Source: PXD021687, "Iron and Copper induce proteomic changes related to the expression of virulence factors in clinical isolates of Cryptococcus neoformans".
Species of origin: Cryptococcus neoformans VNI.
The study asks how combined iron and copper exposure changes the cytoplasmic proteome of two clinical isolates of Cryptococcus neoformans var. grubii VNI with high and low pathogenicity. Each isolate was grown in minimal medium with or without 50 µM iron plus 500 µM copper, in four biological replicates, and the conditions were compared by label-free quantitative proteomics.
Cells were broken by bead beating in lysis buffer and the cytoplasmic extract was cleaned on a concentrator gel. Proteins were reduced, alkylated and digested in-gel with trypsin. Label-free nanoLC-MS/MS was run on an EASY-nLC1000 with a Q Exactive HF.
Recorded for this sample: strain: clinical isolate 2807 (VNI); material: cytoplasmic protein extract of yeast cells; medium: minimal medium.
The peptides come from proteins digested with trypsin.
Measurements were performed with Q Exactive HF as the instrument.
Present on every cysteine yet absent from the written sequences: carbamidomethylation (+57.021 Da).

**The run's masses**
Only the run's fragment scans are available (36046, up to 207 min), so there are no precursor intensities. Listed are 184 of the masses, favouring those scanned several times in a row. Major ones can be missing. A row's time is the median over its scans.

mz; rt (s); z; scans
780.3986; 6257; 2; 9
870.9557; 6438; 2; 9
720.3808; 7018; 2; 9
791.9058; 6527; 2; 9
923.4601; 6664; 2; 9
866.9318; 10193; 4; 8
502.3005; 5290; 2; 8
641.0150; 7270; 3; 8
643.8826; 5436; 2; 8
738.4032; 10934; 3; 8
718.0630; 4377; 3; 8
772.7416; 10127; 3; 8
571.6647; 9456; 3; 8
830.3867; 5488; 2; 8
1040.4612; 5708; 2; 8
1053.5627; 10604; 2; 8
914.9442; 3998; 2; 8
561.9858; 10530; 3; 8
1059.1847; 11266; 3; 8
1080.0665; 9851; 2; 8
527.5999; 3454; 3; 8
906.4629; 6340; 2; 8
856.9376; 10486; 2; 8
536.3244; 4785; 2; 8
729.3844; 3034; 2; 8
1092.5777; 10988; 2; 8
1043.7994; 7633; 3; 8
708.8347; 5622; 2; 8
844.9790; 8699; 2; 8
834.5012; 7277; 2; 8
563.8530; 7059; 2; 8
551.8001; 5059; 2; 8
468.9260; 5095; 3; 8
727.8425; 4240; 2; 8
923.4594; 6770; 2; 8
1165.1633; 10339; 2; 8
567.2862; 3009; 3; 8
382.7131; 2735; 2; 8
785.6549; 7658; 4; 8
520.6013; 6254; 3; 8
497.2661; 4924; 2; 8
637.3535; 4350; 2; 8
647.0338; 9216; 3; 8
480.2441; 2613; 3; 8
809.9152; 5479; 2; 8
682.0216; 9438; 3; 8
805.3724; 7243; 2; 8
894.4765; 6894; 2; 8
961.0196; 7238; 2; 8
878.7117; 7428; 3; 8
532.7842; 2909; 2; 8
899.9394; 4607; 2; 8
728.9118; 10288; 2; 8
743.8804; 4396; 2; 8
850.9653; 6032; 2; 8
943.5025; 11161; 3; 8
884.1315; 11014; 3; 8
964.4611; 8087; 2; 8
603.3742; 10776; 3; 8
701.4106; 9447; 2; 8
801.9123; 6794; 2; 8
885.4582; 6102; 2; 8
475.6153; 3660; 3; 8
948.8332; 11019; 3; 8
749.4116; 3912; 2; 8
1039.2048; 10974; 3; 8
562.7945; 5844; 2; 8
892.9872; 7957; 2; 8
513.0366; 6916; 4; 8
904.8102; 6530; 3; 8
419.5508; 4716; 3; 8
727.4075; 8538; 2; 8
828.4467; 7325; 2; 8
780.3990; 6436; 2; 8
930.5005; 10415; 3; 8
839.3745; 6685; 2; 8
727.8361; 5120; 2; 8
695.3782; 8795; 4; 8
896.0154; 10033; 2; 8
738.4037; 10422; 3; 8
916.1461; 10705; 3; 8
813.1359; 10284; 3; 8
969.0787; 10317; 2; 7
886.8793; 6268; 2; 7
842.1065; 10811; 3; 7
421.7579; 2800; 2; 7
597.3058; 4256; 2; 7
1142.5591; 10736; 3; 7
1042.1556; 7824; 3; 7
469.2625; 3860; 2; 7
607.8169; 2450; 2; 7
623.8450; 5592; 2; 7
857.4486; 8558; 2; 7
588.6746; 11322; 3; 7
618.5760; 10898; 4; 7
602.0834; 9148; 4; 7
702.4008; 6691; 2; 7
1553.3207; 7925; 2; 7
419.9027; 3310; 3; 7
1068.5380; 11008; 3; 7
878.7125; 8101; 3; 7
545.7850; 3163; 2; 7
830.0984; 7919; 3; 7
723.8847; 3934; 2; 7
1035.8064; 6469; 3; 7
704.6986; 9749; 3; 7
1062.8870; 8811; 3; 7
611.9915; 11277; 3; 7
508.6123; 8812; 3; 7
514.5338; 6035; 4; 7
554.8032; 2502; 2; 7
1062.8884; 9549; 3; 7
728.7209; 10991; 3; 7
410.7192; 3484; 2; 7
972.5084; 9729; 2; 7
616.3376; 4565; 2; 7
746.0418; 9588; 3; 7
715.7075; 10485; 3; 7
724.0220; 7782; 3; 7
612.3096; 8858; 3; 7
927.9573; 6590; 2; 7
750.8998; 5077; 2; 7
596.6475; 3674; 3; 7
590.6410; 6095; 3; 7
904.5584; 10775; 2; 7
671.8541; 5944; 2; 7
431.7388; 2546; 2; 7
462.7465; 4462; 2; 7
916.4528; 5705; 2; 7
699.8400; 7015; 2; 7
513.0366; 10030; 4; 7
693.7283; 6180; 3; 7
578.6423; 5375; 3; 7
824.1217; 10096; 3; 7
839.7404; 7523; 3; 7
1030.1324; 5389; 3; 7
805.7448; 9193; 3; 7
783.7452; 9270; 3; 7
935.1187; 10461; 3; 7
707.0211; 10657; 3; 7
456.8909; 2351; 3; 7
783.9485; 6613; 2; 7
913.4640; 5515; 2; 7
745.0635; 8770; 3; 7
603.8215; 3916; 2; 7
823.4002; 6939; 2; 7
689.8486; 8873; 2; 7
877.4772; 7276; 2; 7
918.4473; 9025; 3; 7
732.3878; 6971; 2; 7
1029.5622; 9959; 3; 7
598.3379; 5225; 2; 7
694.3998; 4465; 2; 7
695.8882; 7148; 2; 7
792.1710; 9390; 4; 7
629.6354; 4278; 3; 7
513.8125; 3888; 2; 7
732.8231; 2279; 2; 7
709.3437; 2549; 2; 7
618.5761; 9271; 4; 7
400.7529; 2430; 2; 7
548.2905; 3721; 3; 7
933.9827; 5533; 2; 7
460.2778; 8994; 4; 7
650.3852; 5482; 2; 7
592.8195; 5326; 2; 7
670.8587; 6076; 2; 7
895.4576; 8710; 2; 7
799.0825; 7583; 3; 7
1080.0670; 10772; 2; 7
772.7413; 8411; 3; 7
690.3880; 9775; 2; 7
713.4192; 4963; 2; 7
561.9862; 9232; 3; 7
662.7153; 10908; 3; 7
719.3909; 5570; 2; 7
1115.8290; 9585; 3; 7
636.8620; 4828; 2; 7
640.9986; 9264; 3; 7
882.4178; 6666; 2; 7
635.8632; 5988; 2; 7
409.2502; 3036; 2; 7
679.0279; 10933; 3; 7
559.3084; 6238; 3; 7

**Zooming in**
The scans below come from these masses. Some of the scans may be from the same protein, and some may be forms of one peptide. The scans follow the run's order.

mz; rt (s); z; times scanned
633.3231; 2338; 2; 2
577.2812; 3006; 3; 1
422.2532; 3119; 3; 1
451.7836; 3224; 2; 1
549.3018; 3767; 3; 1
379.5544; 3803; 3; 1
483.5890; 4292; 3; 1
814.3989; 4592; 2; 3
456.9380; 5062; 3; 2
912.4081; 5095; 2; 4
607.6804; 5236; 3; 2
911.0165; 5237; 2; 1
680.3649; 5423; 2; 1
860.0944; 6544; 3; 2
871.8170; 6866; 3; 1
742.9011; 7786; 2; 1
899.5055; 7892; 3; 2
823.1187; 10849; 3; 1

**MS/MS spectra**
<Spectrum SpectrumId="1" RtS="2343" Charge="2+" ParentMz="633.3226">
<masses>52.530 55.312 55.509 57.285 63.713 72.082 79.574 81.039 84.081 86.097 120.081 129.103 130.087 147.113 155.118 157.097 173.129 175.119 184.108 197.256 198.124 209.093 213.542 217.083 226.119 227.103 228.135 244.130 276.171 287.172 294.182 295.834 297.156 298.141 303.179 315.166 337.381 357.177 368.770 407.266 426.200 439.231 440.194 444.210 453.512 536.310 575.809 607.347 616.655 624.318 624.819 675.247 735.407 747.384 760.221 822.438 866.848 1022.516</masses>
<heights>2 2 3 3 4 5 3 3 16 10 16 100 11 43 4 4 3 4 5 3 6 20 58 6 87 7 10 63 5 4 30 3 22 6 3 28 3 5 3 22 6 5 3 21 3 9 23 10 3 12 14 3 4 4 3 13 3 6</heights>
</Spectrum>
Best match: not identified

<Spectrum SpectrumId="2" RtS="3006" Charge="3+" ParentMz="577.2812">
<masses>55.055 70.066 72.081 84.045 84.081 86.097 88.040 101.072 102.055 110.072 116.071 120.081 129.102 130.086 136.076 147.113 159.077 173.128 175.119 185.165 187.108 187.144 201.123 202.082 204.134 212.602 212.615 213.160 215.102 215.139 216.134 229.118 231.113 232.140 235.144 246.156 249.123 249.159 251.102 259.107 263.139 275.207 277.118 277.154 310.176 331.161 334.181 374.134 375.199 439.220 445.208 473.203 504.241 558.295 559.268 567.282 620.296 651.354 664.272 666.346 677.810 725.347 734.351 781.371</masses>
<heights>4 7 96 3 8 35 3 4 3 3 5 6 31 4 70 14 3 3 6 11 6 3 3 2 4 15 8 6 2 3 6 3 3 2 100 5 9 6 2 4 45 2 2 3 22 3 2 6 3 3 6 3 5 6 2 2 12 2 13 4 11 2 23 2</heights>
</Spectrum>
Best match: unknown

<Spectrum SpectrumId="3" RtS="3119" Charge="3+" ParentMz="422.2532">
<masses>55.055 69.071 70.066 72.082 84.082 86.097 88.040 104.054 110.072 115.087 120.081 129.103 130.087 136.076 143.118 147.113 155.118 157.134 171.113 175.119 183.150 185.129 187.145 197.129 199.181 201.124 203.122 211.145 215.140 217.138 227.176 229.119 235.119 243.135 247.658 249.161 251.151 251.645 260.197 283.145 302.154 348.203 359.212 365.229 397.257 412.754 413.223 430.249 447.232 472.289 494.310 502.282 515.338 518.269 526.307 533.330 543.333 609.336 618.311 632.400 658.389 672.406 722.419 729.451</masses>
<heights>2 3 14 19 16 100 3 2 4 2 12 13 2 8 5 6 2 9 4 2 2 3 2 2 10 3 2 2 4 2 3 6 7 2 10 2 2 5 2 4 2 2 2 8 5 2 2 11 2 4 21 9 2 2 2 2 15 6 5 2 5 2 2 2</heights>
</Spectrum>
Best match: KMVAIIDPHIK
Confidence: 99%
Next best: none
Assigned peaks: 147.113 [y1], 260.197 [y2], 397.257 [y3], 494.310 [y4], 247.658 [y4²⁺], 609.336 [y5], 722.419 [y6], 359.212 [b3], 430.249 [b4], 543.333 [b5], 129.103 [y1-H2O], 130.087 [y1-NH3], 413.223 [b4-NH3], 526.307 [b5-NH3], 515.338 [a5], 143.118 [internal VA-CO], 157.134 [internal AI-CO], 171.113 [internal VA], 185.129 [internal AI], 199.181 [internal II-CO], 201.124 [internal ID-CO], 227.176 [internal II], 229.119 [internal ID], 235.119 [internal PH], 251.151 [internal HI], 302.154 [internal MVA], 348.203 [internal PHI], 70.066 [imm P], 72.082 [imm V], 84.082 [imm K-NH3], 86.097 [imm L/I], 88.040 [imm D], 104.054 [imm M], 110.072 [imm H]

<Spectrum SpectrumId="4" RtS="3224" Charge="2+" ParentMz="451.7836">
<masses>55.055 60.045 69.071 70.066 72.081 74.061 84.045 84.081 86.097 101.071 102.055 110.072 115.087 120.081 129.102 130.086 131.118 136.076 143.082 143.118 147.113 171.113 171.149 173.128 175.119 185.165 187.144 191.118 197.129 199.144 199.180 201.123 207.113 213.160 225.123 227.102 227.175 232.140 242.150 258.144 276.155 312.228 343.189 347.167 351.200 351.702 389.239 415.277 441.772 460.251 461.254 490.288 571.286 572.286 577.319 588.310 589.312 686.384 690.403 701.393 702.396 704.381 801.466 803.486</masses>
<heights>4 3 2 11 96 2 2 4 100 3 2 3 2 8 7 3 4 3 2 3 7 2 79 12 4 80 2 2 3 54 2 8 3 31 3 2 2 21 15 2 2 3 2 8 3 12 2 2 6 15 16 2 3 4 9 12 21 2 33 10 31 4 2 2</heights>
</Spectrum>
Best match: VILSTLEK
Confidence: 99%
Next best: none
Assigned peaks: 147.113 [y1], 276.155 [y2], 389.239 [y3], 490.288 [y4], 577.319 [y5], 690.403 [y6], 803.486 [y7], 213.160 [b2], 129.102 [y1-H2O], 130.086 [y1-NH3], 258.144 [y2-H2O], 185.165 [a2], 173.128 [internal LS-CO], 199.180 [internal IL-CO], 201.123 [internal LS], 227.175 [internal IL], 60.045 [imm S], 72.081 [imm V], 74.061 [imm T], 84.045 [imm E-H2O], 84.081 [imm K-NH3], 86.097 [imm L/I], 102.055 [imm E]

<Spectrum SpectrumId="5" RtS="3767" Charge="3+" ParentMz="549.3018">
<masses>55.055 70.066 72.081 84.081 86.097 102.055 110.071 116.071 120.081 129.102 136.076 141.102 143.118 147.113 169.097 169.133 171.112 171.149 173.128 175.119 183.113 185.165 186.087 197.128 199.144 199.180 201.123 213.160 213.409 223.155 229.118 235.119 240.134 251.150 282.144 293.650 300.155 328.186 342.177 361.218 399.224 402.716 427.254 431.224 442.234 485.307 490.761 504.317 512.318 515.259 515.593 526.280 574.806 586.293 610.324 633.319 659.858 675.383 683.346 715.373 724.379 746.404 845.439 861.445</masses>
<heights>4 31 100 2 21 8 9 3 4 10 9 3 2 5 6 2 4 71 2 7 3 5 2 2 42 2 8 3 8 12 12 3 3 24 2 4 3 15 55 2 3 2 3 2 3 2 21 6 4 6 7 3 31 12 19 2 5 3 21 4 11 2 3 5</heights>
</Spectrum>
Best match: VVGEIGRRLGEEFGK
Confidence: 55%
Next best: none
Assigned peaks: 147.113 [y1], 574.806 [y10²⁺], 724.379 [y13²⁺], 199.144 [b2], 129.102 [y1-H2O], 715.373 [y13-H2O²⁺], 171.149 [a2], 143.118 [internal IG-CO], 171.112 [internal IG], 282.144 [internal GEI-H2O], 300.155 [internal GEI], 399.224 [internal VGEI], 72.081 [imm V], 84.081 [imm K-NH3], 86.097 [imm L/I], 102.055 [imm E], 120.081 [imm F]
Probably co-isolated: RLELYEGVPPAQDR [z=3] - 175.119 [y1], 512.318 [b4], 586.293 [y5], 675.383 [b5], 683.346 [y6], 861.445 [b7]

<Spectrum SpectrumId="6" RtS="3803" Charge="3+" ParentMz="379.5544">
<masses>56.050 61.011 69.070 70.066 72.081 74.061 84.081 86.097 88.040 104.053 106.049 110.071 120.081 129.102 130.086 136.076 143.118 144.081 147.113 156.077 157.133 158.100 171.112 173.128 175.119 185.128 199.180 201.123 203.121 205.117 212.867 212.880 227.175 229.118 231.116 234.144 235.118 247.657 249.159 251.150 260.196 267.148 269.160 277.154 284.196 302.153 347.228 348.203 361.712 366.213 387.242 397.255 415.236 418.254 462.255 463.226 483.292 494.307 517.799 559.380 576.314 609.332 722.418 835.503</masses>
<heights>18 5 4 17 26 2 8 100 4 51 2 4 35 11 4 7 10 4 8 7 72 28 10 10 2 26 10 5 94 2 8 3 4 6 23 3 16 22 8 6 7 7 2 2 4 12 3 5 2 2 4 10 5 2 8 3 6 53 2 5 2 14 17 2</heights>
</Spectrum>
Against scan 3, this peptide measures about 128.10 Da lighter. Shared peaks include that scan's y1, y2, y3, y4, y4²⁺, y5 and y6. Shifted by that mass: that scan's b3 to 231.116 (b2 here), b4 to 302.153 (b3 here), b5 to 415.236 (b4 here).
Best match: MVAIIDPHIK
Confidence: 99%
Next best: none
Assigned peaks: 147.113 [y1], 74.061 [y1²⁺], 260.196 [y2], 397.255 [y3], 494.307 [y4], 247.657 [y4²⁺], 609.332 [y5], 722.418 [y6], 361.712 [y6²⁺], 835.503 [y7], 418.254 [y7²⁺], 231.116 [b2], 302.153 [b3], 415.236 [b4], 129.102 [y1-H2O], 130.086 [y1-NH3], 203.121 [a2], 387.242 [a4], 143.118 [internal VA-CO], 157.133 [internal AI-CO], 171.112 [internal VA], 185.128 [internal AI], 199.180 [internal II-CO], 201.123 [internal ID-CO], 227.175 [internal II], 229.118 [internal ID], 235.118 [internal PH], 251.150 [internal HI], 284.196 [internal VAI], 348.203 [internal PHI], 463.226 [internal IDPH], 70.066 [imm P], 72.081 [imm V], 84.081 [imm K-NH3], 86.097 [imm L/I], 88.040 [imm D], 104.053 [imm M], 110.071 [imm H]

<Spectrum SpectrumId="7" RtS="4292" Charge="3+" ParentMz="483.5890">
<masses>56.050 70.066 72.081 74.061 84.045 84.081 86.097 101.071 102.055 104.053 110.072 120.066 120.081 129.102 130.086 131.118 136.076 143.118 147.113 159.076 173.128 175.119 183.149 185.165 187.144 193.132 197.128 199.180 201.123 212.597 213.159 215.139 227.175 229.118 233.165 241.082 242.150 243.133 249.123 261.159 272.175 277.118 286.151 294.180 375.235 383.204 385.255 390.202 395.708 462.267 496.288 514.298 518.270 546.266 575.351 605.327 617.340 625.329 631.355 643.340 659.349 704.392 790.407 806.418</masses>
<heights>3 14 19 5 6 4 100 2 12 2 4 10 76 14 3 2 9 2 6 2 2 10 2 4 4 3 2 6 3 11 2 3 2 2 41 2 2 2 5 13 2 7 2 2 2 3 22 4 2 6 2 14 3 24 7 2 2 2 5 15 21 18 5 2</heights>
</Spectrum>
Best match: REPYLFEEPIR
Confidence: 99%
Next best: none
Assigned peaks: 175.119 [y1], 385.255 [y3], 193.132 [y3²⁺], 514.298 [y4], 643.340 [y5], 790.407 [y6], 395.708 [y6²⁺], 286.151 [b2], 383.204 [b3], 546.266 [b4], 659.349 [b5], 806.418 [b6], 496.288 [y4-H2O], 625.329 [y5-H2O], 518.270 [a4], 631.355 [a5], 233.165 [internal LF-CO], 249.123 [internal FE-CO], 261.159 [internal LF], 277.118 [internal FE], 390.202 [internal LFE], 70.066 [imm P], 84.045 [imm E-H2O], 86.097 [imm L/I], 102.055 [imm E], 120.081 [imm F], 136.076 [imm Y]

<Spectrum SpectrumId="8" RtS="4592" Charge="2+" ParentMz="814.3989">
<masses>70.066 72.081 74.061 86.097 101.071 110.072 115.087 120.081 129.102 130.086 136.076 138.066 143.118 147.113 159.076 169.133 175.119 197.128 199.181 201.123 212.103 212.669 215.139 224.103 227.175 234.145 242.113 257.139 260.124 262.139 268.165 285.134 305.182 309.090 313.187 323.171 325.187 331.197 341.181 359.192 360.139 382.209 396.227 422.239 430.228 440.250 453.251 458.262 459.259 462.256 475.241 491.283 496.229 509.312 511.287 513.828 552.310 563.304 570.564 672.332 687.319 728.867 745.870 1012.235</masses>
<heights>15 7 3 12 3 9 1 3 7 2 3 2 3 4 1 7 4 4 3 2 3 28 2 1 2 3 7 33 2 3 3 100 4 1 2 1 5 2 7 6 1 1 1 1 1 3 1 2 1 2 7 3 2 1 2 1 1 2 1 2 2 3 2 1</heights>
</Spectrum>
Best match: HFPNPNAMLDSVASK
Confidence: 99%
Next best: none
Assigned peaks: 147.113 [y1], 234.145 [y2], 305.182 [y3], 491.283 [y5], 672.332 [y13²⁺], 745.870 [y14²⁺], 285.134 [b2], 496.229 [b4], 129.102 [y1-H2O], 130.086 [y1-NH3], 257.139 [a2], 159.076 [internal AS], 212.103 [internal PN], 70.066 [imm P], 72.081 [imm V], 86.097 [imm L/I], 110.072 [imm H], 120.081 [imm F]

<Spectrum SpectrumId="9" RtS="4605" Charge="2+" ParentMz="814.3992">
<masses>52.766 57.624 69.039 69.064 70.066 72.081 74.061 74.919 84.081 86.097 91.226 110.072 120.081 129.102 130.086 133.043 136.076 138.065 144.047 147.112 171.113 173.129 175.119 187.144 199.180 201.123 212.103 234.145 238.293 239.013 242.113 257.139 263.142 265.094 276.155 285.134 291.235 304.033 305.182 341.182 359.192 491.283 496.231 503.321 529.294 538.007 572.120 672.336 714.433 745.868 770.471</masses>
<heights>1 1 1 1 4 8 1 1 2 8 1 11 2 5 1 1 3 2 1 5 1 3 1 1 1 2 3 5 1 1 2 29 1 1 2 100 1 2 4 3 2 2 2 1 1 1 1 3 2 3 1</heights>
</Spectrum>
Same precursor as scan 8 and at about the same time. Recurring here: that scan's b2, b4, y1, y2, y3, y5, y13²⁺ and y14²⁺.
Best match: HFPNPNAMLDSVASK
Confidence: 99%
Next best: none
Assigned peaks: 147.112 [y1], 234.145 [y2], 305.182 [y3], 491.283 [y5], 672.336 [y13²⁺], 745.868 [y14²⁺], 285.134 [b2], 496.231 [b4], 129.102 [y1-H2O], 130.086 [y1-NH3], 257.139 [a2], 171.113 [internal VA], 212.103 [internal PN], 70.066 [imm P], 72.081 [imm V], 84.081 [imm K-NH3], 86.097 [imm L/I], 110.072 [imm H], 120.081 [imm F]

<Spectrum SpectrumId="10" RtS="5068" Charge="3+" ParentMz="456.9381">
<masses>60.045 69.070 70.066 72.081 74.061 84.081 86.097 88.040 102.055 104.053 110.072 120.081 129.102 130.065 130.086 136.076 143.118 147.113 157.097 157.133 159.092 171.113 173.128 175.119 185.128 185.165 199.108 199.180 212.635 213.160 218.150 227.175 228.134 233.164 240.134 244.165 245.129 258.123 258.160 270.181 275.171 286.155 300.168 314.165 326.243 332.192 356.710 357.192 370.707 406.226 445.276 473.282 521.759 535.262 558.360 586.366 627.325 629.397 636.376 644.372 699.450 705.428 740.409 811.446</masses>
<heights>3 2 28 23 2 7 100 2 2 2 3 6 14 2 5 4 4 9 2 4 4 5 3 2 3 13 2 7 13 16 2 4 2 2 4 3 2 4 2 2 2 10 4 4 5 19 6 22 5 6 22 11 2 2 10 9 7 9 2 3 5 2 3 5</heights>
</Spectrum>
Best match: no confident match

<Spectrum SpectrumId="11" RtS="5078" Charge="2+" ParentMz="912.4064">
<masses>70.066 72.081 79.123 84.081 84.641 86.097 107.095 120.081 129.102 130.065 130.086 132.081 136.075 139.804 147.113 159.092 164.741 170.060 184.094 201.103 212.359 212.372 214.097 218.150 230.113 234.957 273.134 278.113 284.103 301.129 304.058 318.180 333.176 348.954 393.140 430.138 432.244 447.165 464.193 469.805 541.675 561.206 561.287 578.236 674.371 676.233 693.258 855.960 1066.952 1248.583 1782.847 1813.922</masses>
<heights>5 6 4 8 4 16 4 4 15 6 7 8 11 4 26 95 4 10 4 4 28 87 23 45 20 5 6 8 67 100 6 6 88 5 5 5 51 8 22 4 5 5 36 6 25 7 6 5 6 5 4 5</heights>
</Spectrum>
Best match: WNYNDQDDVLEVDAK
Confidence: 99%
Next best: none
Assigned peaks: 147.113 [y1], 218.150 [y2], 333.176 [y3], 432.244 [y4], 561.287 [y5], 674.371 [y6], 301.129 [b2], 464.193 [b3], 578.236 [b4], 693.258 [b5], 129.102 [y1-H2O], 130.086 [y1-NH3], 284.103 [b2-NH3], 447.165 [b3-NH3], 561.206 [b4-NH3], 676.233 [b5-NH3], 273.134 [a2], 278.113 [internal NY], 393.140 [internal YND], 72.081 [imm V], 84.081 [imm K-NH3], 86.097 [imm L/I], 136.075 [imm Y], 159.092 [imm W]

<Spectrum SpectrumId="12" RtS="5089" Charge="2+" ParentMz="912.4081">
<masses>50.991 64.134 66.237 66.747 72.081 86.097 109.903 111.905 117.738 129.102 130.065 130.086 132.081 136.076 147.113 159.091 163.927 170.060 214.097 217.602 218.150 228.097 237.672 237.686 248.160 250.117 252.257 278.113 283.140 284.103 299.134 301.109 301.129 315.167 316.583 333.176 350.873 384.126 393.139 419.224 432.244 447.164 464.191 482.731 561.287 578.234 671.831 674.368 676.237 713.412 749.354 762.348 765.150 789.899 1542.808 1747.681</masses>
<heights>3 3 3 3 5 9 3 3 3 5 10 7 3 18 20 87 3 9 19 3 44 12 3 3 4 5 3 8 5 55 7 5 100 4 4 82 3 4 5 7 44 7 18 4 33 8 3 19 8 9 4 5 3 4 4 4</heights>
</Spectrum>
The same precursor as scan 11 and at about the same time. Shared peaks include that scan's b3, b4, y1, y2, y3, y4, y5 and y6.
Best match: WNYNDQDDVLEVDAK
Confidence: 99%
Next best: none
Assigned peaks: 147.113 [y1], 218.150 [y2], 333.176 [y3], 432.244 [y4], 561.287 [y5], 674.368 [y6], 762.348 [y13²⁺], 301.129 [b2], 464.191 [b3], 578.234 [b4], 129.102 [y1-H2O], 130.086 [y1-NH3], 315.167 [y3-H2O], 284.103 [b2-NH3], 447.164 [b3-NH3], 676.237 [b5-NH3], 250.117 [internal NY-CO], 278.113 [internal NY], 393.139 [internal YND], 72.081 [imm V], 86.097 [imm L/I], 136.076 [imm Y], 159.091 [imm W]

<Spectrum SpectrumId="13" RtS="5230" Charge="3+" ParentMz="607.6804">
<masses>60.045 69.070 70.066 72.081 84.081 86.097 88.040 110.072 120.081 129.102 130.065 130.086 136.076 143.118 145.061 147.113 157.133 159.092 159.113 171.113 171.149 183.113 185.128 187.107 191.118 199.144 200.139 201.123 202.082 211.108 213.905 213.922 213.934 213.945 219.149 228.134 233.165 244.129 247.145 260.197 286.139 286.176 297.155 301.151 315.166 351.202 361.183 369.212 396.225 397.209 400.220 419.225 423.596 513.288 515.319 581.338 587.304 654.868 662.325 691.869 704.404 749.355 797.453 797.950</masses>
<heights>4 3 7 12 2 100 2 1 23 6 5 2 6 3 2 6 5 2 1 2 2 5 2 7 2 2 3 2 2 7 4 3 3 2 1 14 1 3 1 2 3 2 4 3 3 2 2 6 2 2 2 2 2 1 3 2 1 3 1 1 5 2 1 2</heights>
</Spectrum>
Best match: INSVVFFGLSNKPASIK
Confidence: 99%
Next best: none
Assigned peaks: 147.113 [y1], 260.197 [y2], 515.319 [y5], 581.338 [y11²⁺], 654.868 [y12²⁺], 704.404 [y13²⁺], 797.453 [y15²⁺], 228.134 [b2], 315.166 [b3], 129.102 [y1-H2O], 130.086 [y1-NH3], 201.123 [y4-NH3²⁺], 211.108 [b2-NH3], 297.155 [b3-H2O], 396.225 [b4-H2O], 397.209 [b4-NH3], 200.139 [a2], 143.118 [internal GL-CO], 159.113 [internal SV-CO], 171.113 [internal GL], 171.149 [internal VV-CO], 187.107 [internal SV], 199.144 [internal VV], 202.082 [internal NS], 219.149 [internal VF-CO], 247.145 [internal VF], 286.176 [internal SVV], 301.151 [internal NSV], 369.212 [internal PASI], 400.220 [internal NSVV], 60.045 [imm S], 70.066 [imm P], 72.081 [imm V], 84.081 [imm K-NH3], 86.097 [imm L/I], 120.081 [imm F], 797.950 [y15²⁺ 13C]

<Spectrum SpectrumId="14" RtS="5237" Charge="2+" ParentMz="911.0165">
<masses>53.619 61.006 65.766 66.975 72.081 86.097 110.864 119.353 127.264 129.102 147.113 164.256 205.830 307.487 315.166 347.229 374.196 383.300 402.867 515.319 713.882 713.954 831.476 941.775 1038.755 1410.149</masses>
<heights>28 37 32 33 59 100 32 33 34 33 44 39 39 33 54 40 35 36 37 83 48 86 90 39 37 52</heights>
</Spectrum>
The same neutral mass as scan 13, at another charge and at about the same time. Shared peaks include scan 13's b3, y1 and y5.
Best match: INSVVFFGLSNKPASIK
Confidence: 90%
Next best: none
Assigned peaks: 147.113 [y1], 347.229 [y3], 515.319 [y5], 315.166 [b3], 129.102 [y1-H2O], 72.081 [imm V], 86.097 [imm L/I]

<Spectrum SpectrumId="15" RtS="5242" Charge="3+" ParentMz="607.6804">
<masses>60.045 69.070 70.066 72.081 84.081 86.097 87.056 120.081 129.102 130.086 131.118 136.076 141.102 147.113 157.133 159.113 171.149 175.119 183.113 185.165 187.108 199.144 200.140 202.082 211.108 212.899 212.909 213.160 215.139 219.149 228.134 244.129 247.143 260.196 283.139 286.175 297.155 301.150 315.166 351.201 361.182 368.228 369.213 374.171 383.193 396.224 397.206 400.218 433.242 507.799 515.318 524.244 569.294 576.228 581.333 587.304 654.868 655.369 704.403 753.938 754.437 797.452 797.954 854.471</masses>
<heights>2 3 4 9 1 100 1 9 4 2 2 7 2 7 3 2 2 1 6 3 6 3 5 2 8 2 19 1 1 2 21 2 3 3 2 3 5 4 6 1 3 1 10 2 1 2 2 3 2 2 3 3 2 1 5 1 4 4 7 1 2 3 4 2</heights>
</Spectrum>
The same precursor as scan 13 and at about the same time. Shared peaks include scan 13's b3, y1, y2, y5, y11²⁺, y12²⁺, y13²⁺ and y15²⁺.
Best match: INSVVFFGLSNKPASIK
Confidence: 99%
Next best: none
Assigned peaks: 147.113 [y1], 260.196 [y2], 515.318 [y5], 507.799 [y10²⁺], 581.333 [y11²⁺], 654.868 [y12²⁺], 704.403 [y13²⁺], 753.938 [y14²⁺], 797.452 [y15²⁺], 854.471 [y16²⁺], 228.134 [b2], 315.166 [b3], 129.102 [y1-H2O], 130.086 [y1-NH3], 211.108 [b2-NH3], 297.155 [b3-H2O], 396.224 [b4-H2O], 397.206 [b4-NH3], 200.140 [a2], 159.113 [internal SV-CO], 171.149 [internal VV-CO], 187.108 [internal SV], 199.144 [internal VV], 202.082 [internal NS], 219.149 [internal VF-CO], 247.143 [internal VF], 283.139 [internal NSV-H2O], 286.175 [internal SVV], 301.150 [internal NSV], 369.213 [internal PASI], 400.218 [internal NSVV], 433.242 [internal SVVF], 60.045 [imm S], 70.066 [imm P], 72.081 [imm V], 84.081 [imm K-NH3], 86.097 [imm L/I], 87.056 [imm N], 120.081 [imm F], 655.369 [y12²⁺ 13C], 754.437 [y14²⁺ 13C], 797.954 [y15²⁺ 13C]

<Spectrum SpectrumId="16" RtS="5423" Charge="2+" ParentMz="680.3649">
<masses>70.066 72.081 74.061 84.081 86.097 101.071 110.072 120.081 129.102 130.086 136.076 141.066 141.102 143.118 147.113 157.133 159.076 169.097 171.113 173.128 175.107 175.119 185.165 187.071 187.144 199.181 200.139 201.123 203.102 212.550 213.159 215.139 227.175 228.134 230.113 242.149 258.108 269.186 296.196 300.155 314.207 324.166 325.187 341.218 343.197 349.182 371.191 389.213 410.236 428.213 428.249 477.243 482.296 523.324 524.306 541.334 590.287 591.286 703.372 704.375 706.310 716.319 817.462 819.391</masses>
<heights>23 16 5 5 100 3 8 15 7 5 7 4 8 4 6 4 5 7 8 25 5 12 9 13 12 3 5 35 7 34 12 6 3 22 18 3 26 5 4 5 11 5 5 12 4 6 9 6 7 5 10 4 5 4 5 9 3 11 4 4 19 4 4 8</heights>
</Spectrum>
Best match: SLINLLDNQSSR
Confidence: 99%
Next best: none
Assigned peaks: 175.119 [y1], 349.182 [y3], 477.243 [y4], 591.286 [y5], 706.310 [y6], 819.391 [y7], 201.123 [b2], 314.207 [b3], 428.249 [b4], 541.334 [b5], 296.196 [b3-H2O], 410.236 [b4-H2O], 523.324 [b5-H2O], 524.306 [b5-NH3], 173.128 [a2], 199.181 [internal LI-CO], 200.139 [internal IN-CO], 227.175 [internal LI], 228.134 [internal IN], 341.218 [internal LIN], 86.097 [imm L/I], 101.071 [imm Q]
Probably co-isolated: LGAGEILLNSVDR [z=2] - 171.113 [b2], 242.149 [b3], 389.213 [y3], 428.213 [b5], 590.287 [y5], 703.372 [y6]

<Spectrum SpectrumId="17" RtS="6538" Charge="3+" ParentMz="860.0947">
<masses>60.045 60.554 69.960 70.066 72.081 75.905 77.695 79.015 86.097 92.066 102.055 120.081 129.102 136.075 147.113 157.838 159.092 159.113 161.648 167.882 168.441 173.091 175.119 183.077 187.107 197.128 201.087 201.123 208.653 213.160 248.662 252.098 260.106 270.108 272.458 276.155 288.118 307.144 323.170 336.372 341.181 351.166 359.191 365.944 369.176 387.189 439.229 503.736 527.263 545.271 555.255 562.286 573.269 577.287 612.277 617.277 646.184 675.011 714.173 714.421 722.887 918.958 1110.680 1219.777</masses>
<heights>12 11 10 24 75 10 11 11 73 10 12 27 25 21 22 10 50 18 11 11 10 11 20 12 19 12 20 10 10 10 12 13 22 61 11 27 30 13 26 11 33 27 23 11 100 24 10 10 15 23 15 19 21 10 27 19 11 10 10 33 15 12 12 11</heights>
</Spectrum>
Best match: EASVWGLPIM(ox)RPQYAVFPEDEK
Confidence: 90%
Next best: none
Assigned peaks: 147.113 [y1], 276.155 [y2], 617.277 [y5], 201.087 [b2], 288.118 [b3], 387.189 [b4], 573.269 [b5], 129.102 [y1-H2O], 183.077 [b2-H2O], 270.108 [b3-H2O], 369.176 [b4-H2O], 555.255 [b5-H2O], 612.277 [b6-H2O], 102.055 [a1], 173.091 [a2], 359.191 [a4], 545.271 [a5], 159.113 [internal SV-CO], 187.107 [internal SV], 60.045 [imm S], 70.066 [imm P], 72.081 [imm V], 86.097 [imm L/I], 120.081 [imm F], 136.075 [imm Y], 159.092 [imm W]

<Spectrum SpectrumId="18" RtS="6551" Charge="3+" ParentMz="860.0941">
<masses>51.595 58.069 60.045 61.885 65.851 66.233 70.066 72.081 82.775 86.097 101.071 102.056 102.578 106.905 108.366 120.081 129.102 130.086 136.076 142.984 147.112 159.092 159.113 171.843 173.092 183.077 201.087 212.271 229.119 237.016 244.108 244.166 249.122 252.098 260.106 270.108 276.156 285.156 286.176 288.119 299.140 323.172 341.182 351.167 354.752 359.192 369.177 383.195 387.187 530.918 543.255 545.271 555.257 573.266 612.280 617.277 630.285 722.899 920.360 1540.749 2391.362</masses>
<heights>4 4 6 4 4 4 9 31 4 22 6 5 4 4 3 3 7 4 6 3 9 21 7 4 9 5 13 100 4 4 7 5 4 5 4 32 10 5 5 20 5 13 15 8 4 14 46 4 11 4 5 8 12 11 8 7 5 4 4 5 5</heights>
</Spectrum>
Same precursor as scan 17 and at about the same time. Recurring here: that scan's b2, b3, b4, b5, y1, y2 and y5.
Best match: EASVWGLPIM(ox)RPQYAVFPEDEK
Confidence: 90%
Next best: none
Assigned peaks: 147.112 [y1], 276.156 [y2], 617.277 [y5], 201.087 [b2], 288.119 [b3], 387.187 [b4], 573.266 [b5], 630.285 [b6], 129.102 [y1-H2O], 130.086 [y1-NH3], 183.077 [b2-H2O], 270.108 [b3-H2O], 369.177 [b4-H2O], 555.257 [b5-H2O], 612.280 [b6-H2O], 102.056 [a1], 173.092 [a2], 359.192 [a4], 545.271 [a5], 244.108 [internal WG], 60.045 [imm S], 70.066 [imm P], 72.081 [imm V], 86.097 [imm L/I], 101.071 [imm Q], 120.081 [imm F], 136.076 [imm Y], 159.092 [imm W]

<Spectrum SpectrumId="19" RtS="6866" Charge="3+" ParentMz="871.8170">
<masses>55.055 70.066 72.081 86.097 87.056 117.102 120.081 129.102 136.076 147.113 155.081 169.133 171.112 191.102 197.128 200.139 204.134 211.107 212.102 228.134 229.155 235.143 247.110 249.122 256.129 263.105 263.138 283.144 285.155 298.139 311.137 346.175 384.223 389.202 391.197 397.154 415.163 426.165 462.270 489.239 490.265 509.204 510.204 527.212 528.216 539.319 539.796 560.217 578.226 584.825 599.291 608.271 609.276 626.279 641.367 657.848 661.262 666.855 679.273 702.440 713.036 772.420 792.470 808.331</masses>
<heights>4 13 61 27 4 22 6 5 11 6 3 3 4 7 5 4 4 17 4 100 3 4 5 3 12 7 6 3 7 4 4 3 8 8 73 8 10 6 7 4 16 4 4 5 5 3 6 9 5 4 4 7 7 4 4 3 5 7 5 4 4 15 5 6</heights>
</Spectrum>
Best match: VQYVPQRPSILPGTPYDLLETVK
Confidence: 90%
Next best: none
Assigned peaks: 147.113 [y1], 702.440 [y6], 666.855 [y12²⁺], 228.134 [b2], 391.197 [b3], 490.265 [b4], 584.825 [b10²⁺], 641.367 [b11²⁺], 129.102 [y1-H2O], 229.155 [y2-NH3], 657.848 [y12-H2O²⁺], 211.107 [b2-NH3], 200.139 [a2], 462.270 [a4], 155.081 [internal PG], 169.133 [internal VP-CO], 197.128 [internal VP], 235.143 [internal YV-CO], 256.129 [internal PGT], 263.138 [internal YV], 70.066 [imm P], 72.081 [imm V], 86.097 [imm L/I], 136.076 [imm Y]

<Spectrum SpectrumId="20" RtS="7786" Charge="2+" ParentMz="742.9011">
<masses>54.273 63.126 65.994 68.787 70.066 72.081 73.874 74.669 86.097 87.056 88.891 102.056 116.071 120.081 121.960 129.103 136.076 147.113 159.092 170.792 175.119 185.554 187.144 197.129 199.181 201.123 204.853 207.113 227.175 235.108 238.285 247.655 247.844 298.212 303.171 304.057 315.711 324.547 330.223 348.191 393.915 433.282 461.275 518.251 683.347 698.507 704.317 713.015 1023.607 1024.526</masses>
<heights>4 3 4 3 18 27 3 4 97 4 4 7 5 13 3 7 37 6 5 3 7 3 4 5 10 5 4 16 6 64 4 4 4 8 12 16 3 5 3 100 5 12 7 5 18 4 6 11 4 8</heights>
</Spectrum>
Best match: no reliable match

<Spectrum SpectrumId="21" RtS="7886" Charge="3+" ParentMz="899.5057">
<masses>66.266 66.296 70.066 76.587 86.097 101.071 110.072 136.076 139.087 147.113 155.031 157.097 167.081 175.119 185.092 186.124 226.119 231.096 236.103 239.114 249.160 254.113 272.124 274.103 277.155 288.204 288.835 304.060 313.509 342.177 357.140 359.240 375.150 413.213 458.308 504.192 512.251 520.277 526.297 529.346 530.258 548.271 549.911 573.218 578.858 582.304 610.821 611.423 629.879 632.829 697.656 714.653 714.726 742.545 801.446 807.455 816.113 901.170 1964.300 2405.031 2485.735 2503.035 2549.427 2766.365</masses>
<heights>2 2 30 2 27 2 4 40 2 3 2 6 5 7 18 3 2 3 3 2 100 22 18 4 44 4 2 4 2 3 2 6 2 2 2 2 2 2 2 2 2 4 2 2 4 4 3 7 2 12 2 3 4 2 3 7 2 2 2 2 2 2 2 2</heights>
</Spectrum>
Best match: LYPSSPQTTLTLHTPLSTFPLLLR
Confidence: 90%
Next best: none
Assigned peaks: 175.119 [y1], 288.204 [y2], 611.423 [y5], 578.858 [y10²⁺], 807.455 [y22³⁺], 277.155 [b2], 548.271 [b5], 530.258 [b5-H2O], 249.160 [a2], 520.277 [a5], 157.097 [internal PS-CO], 167.081 [internal PS-H2O], 185.092 [internal PS], 226.119 [internal PQ], 239.114 [internal HT], 254.113 [internal PSS-H2O], 272.124 [internal PSS], 70.066 [imm P], 86.097 [imm L/I], 101.071 [imm Q], 110.072 [imm H], 136.076 [imm Y]
Probably co-isolated: SGETESTYIADLAVALR [z=2] - 274.103 [b3], 359.240 [y3], 375.150 [b4], 458.308 [y4], 504.192 [b5], 529.346 [y5]

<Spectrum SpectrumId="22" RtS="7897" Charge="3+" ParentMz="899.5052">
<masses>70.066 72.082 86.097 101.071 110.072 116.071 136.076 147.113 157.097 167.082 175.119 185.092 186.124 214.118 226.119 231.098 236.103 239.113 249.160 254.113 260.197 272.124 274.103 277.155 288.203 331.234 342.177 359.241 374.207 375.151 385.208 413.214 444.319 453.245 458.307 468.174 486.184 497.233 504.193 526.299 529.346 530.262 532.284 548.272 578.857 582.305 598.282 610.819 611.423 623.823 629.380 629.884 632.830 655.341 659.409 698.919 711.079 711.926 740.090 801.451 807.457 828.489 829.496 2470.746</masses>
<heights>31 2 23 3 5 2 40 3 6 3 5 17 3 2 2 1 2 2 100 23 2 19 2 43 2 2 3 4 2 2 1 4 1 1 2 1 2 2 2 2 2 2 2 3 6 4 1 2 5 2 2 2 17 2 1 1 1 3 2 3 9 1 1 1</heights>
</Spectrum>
Same precursor as scan 21 and at about the same time. Shared peaks include scan 21's b2, b5, y1, y2, y5, y10²⁺ and y22³⁺.
Best match: LYPSSPQTTLTLHTPLSTFPLLLR
Confidence: 90%
Next best: none
Assigned peaks: 175.119 [y1], 288.203 [y2], 611.423 [y5], 578.857 [y10²⁺], 629.380 [y11²⁺], 807.457 [y22³⁺], 277.155 [b2], 374.207 [b3], 548.272 [b5], 530.262 [b5-H2O], 249.160 [a2], 157.097 [internal PS-CO], 167.082 [internal PS-H2O], 185.092 [internal PS], 226.119 [internal PQ], 239.113 [internal HT], 254.113 [internal PSS-H2O], 272.124 [internal PSS], 453.245 [internal TLHT], 497.233 [internal PSSPQ], 598.282 [internal PSSPQT], 70.066 [imm P], 86.097 [imm L/I], 101.071 [imm Q], 110.072 [imm H], 136.076 [imm Y], 629.884 [y11²⁺ 13C]
Probably co-isolated: SGETESTYIADLAVALR [z=2] - 274.103 [b3], 359.241 [y3], 375.151 [b4], 458.307 [y4], 504.193 [b5], 529.346 [y5], 828.489 [y8]

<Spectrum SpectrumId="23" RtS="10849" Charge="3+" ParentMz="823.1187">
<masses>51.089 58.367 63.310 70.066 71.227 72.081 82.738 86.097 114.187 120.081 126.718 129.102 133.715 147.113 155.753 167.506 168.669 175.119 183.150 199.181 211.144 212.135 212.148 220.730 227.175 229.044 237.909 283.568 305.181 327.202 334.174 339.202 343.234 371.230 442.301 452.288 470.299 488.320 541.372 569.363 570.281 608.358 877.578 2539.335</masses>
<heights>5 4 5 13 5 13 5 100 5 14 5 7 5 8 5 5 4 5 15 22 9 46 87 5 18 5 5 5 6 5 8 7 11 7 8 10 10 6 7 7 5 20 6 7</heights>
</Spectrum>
Best match: no peptide assigned

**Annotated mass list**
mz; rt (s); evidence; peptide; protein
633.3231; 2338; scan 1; no label; -
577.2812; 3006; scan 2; no label; -
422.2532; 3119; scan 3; KMVAIIDPHIK; Glucosidase II subunit alpha (J9VH90)
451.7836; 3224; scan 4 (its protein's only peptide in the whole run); VILSTLEK; precorrin-2 dehydrogenase (J9VJ05) (rests on one peptide)
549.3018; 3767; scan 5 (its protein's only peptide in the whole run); VVGEIGRRLGEEFGK (uncertain); Vacuolar protein sorting-associated protein 54 C-terminal domain-containing protein (T2BPR6), if the peptide is right (rests on one peptide)
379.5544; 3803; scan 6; MVAIIDPHIK; Glucosidase II subunit alpha (J9VH90)
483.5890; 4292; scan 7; REPYLFEEPIR; Glucosidase II subunit alpha (J9VH90)
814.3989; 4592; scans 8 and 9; HFPNPNAMLDSVASK; Glucosidase II subunit alpha (J9VH90)
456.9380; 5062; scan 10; no label; -
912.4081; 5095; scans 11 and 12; WNYNDQDDVLEVDAK; Glucosidase II subunit alpha (J9VH90)
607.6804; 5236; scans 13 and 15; INSVVFFGLSNKPASIK; Glucosidase II subunit alpha (J9VH90)
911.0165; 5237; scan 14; INSVVFFGLSNKPASIK; Glucosidase II subunit alpha (J9VH90)
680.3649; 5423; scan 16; SLINLLDNQSSR; ATP-binding cassette transporter (J9VIP2)
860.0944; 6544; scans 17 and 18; EASVWGLPIM(ox)RPQYAVFPEDEK; Glucosidase II subunit alpha (J9VH90)
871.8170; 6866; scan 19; VQYVPQRPSILPGTPYDLLETVK; ATP-binding cassette transporter (J9VIP2)
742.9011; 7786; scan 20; no label; -
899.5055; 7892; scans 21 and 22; LYPSSPQTTLTLHTPLSTFPLLLR; Glucosidase II subunit alpha (J9VH90)
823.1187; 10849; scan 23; no label; -

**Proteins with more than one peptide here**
- Scans 3, 6, 7, 8, 9, 11, 12, 13, 14, 15, 17, 18, 21 and 22: 8 peptides of Glucosidase II subunit alpha (CNAG_04033, J9VH90). These scans cover residues 389-403, 433-447, 450-460, 672-682, 705-726, 772-795 and 895-911 of its 956 residues.
- Scans 16 and 19: 2 peptides of ATP-binding cassette transporter (CNAG_07557, J9VIP2). These scans cover residues 82-104 and 189-200 of its 233 residues.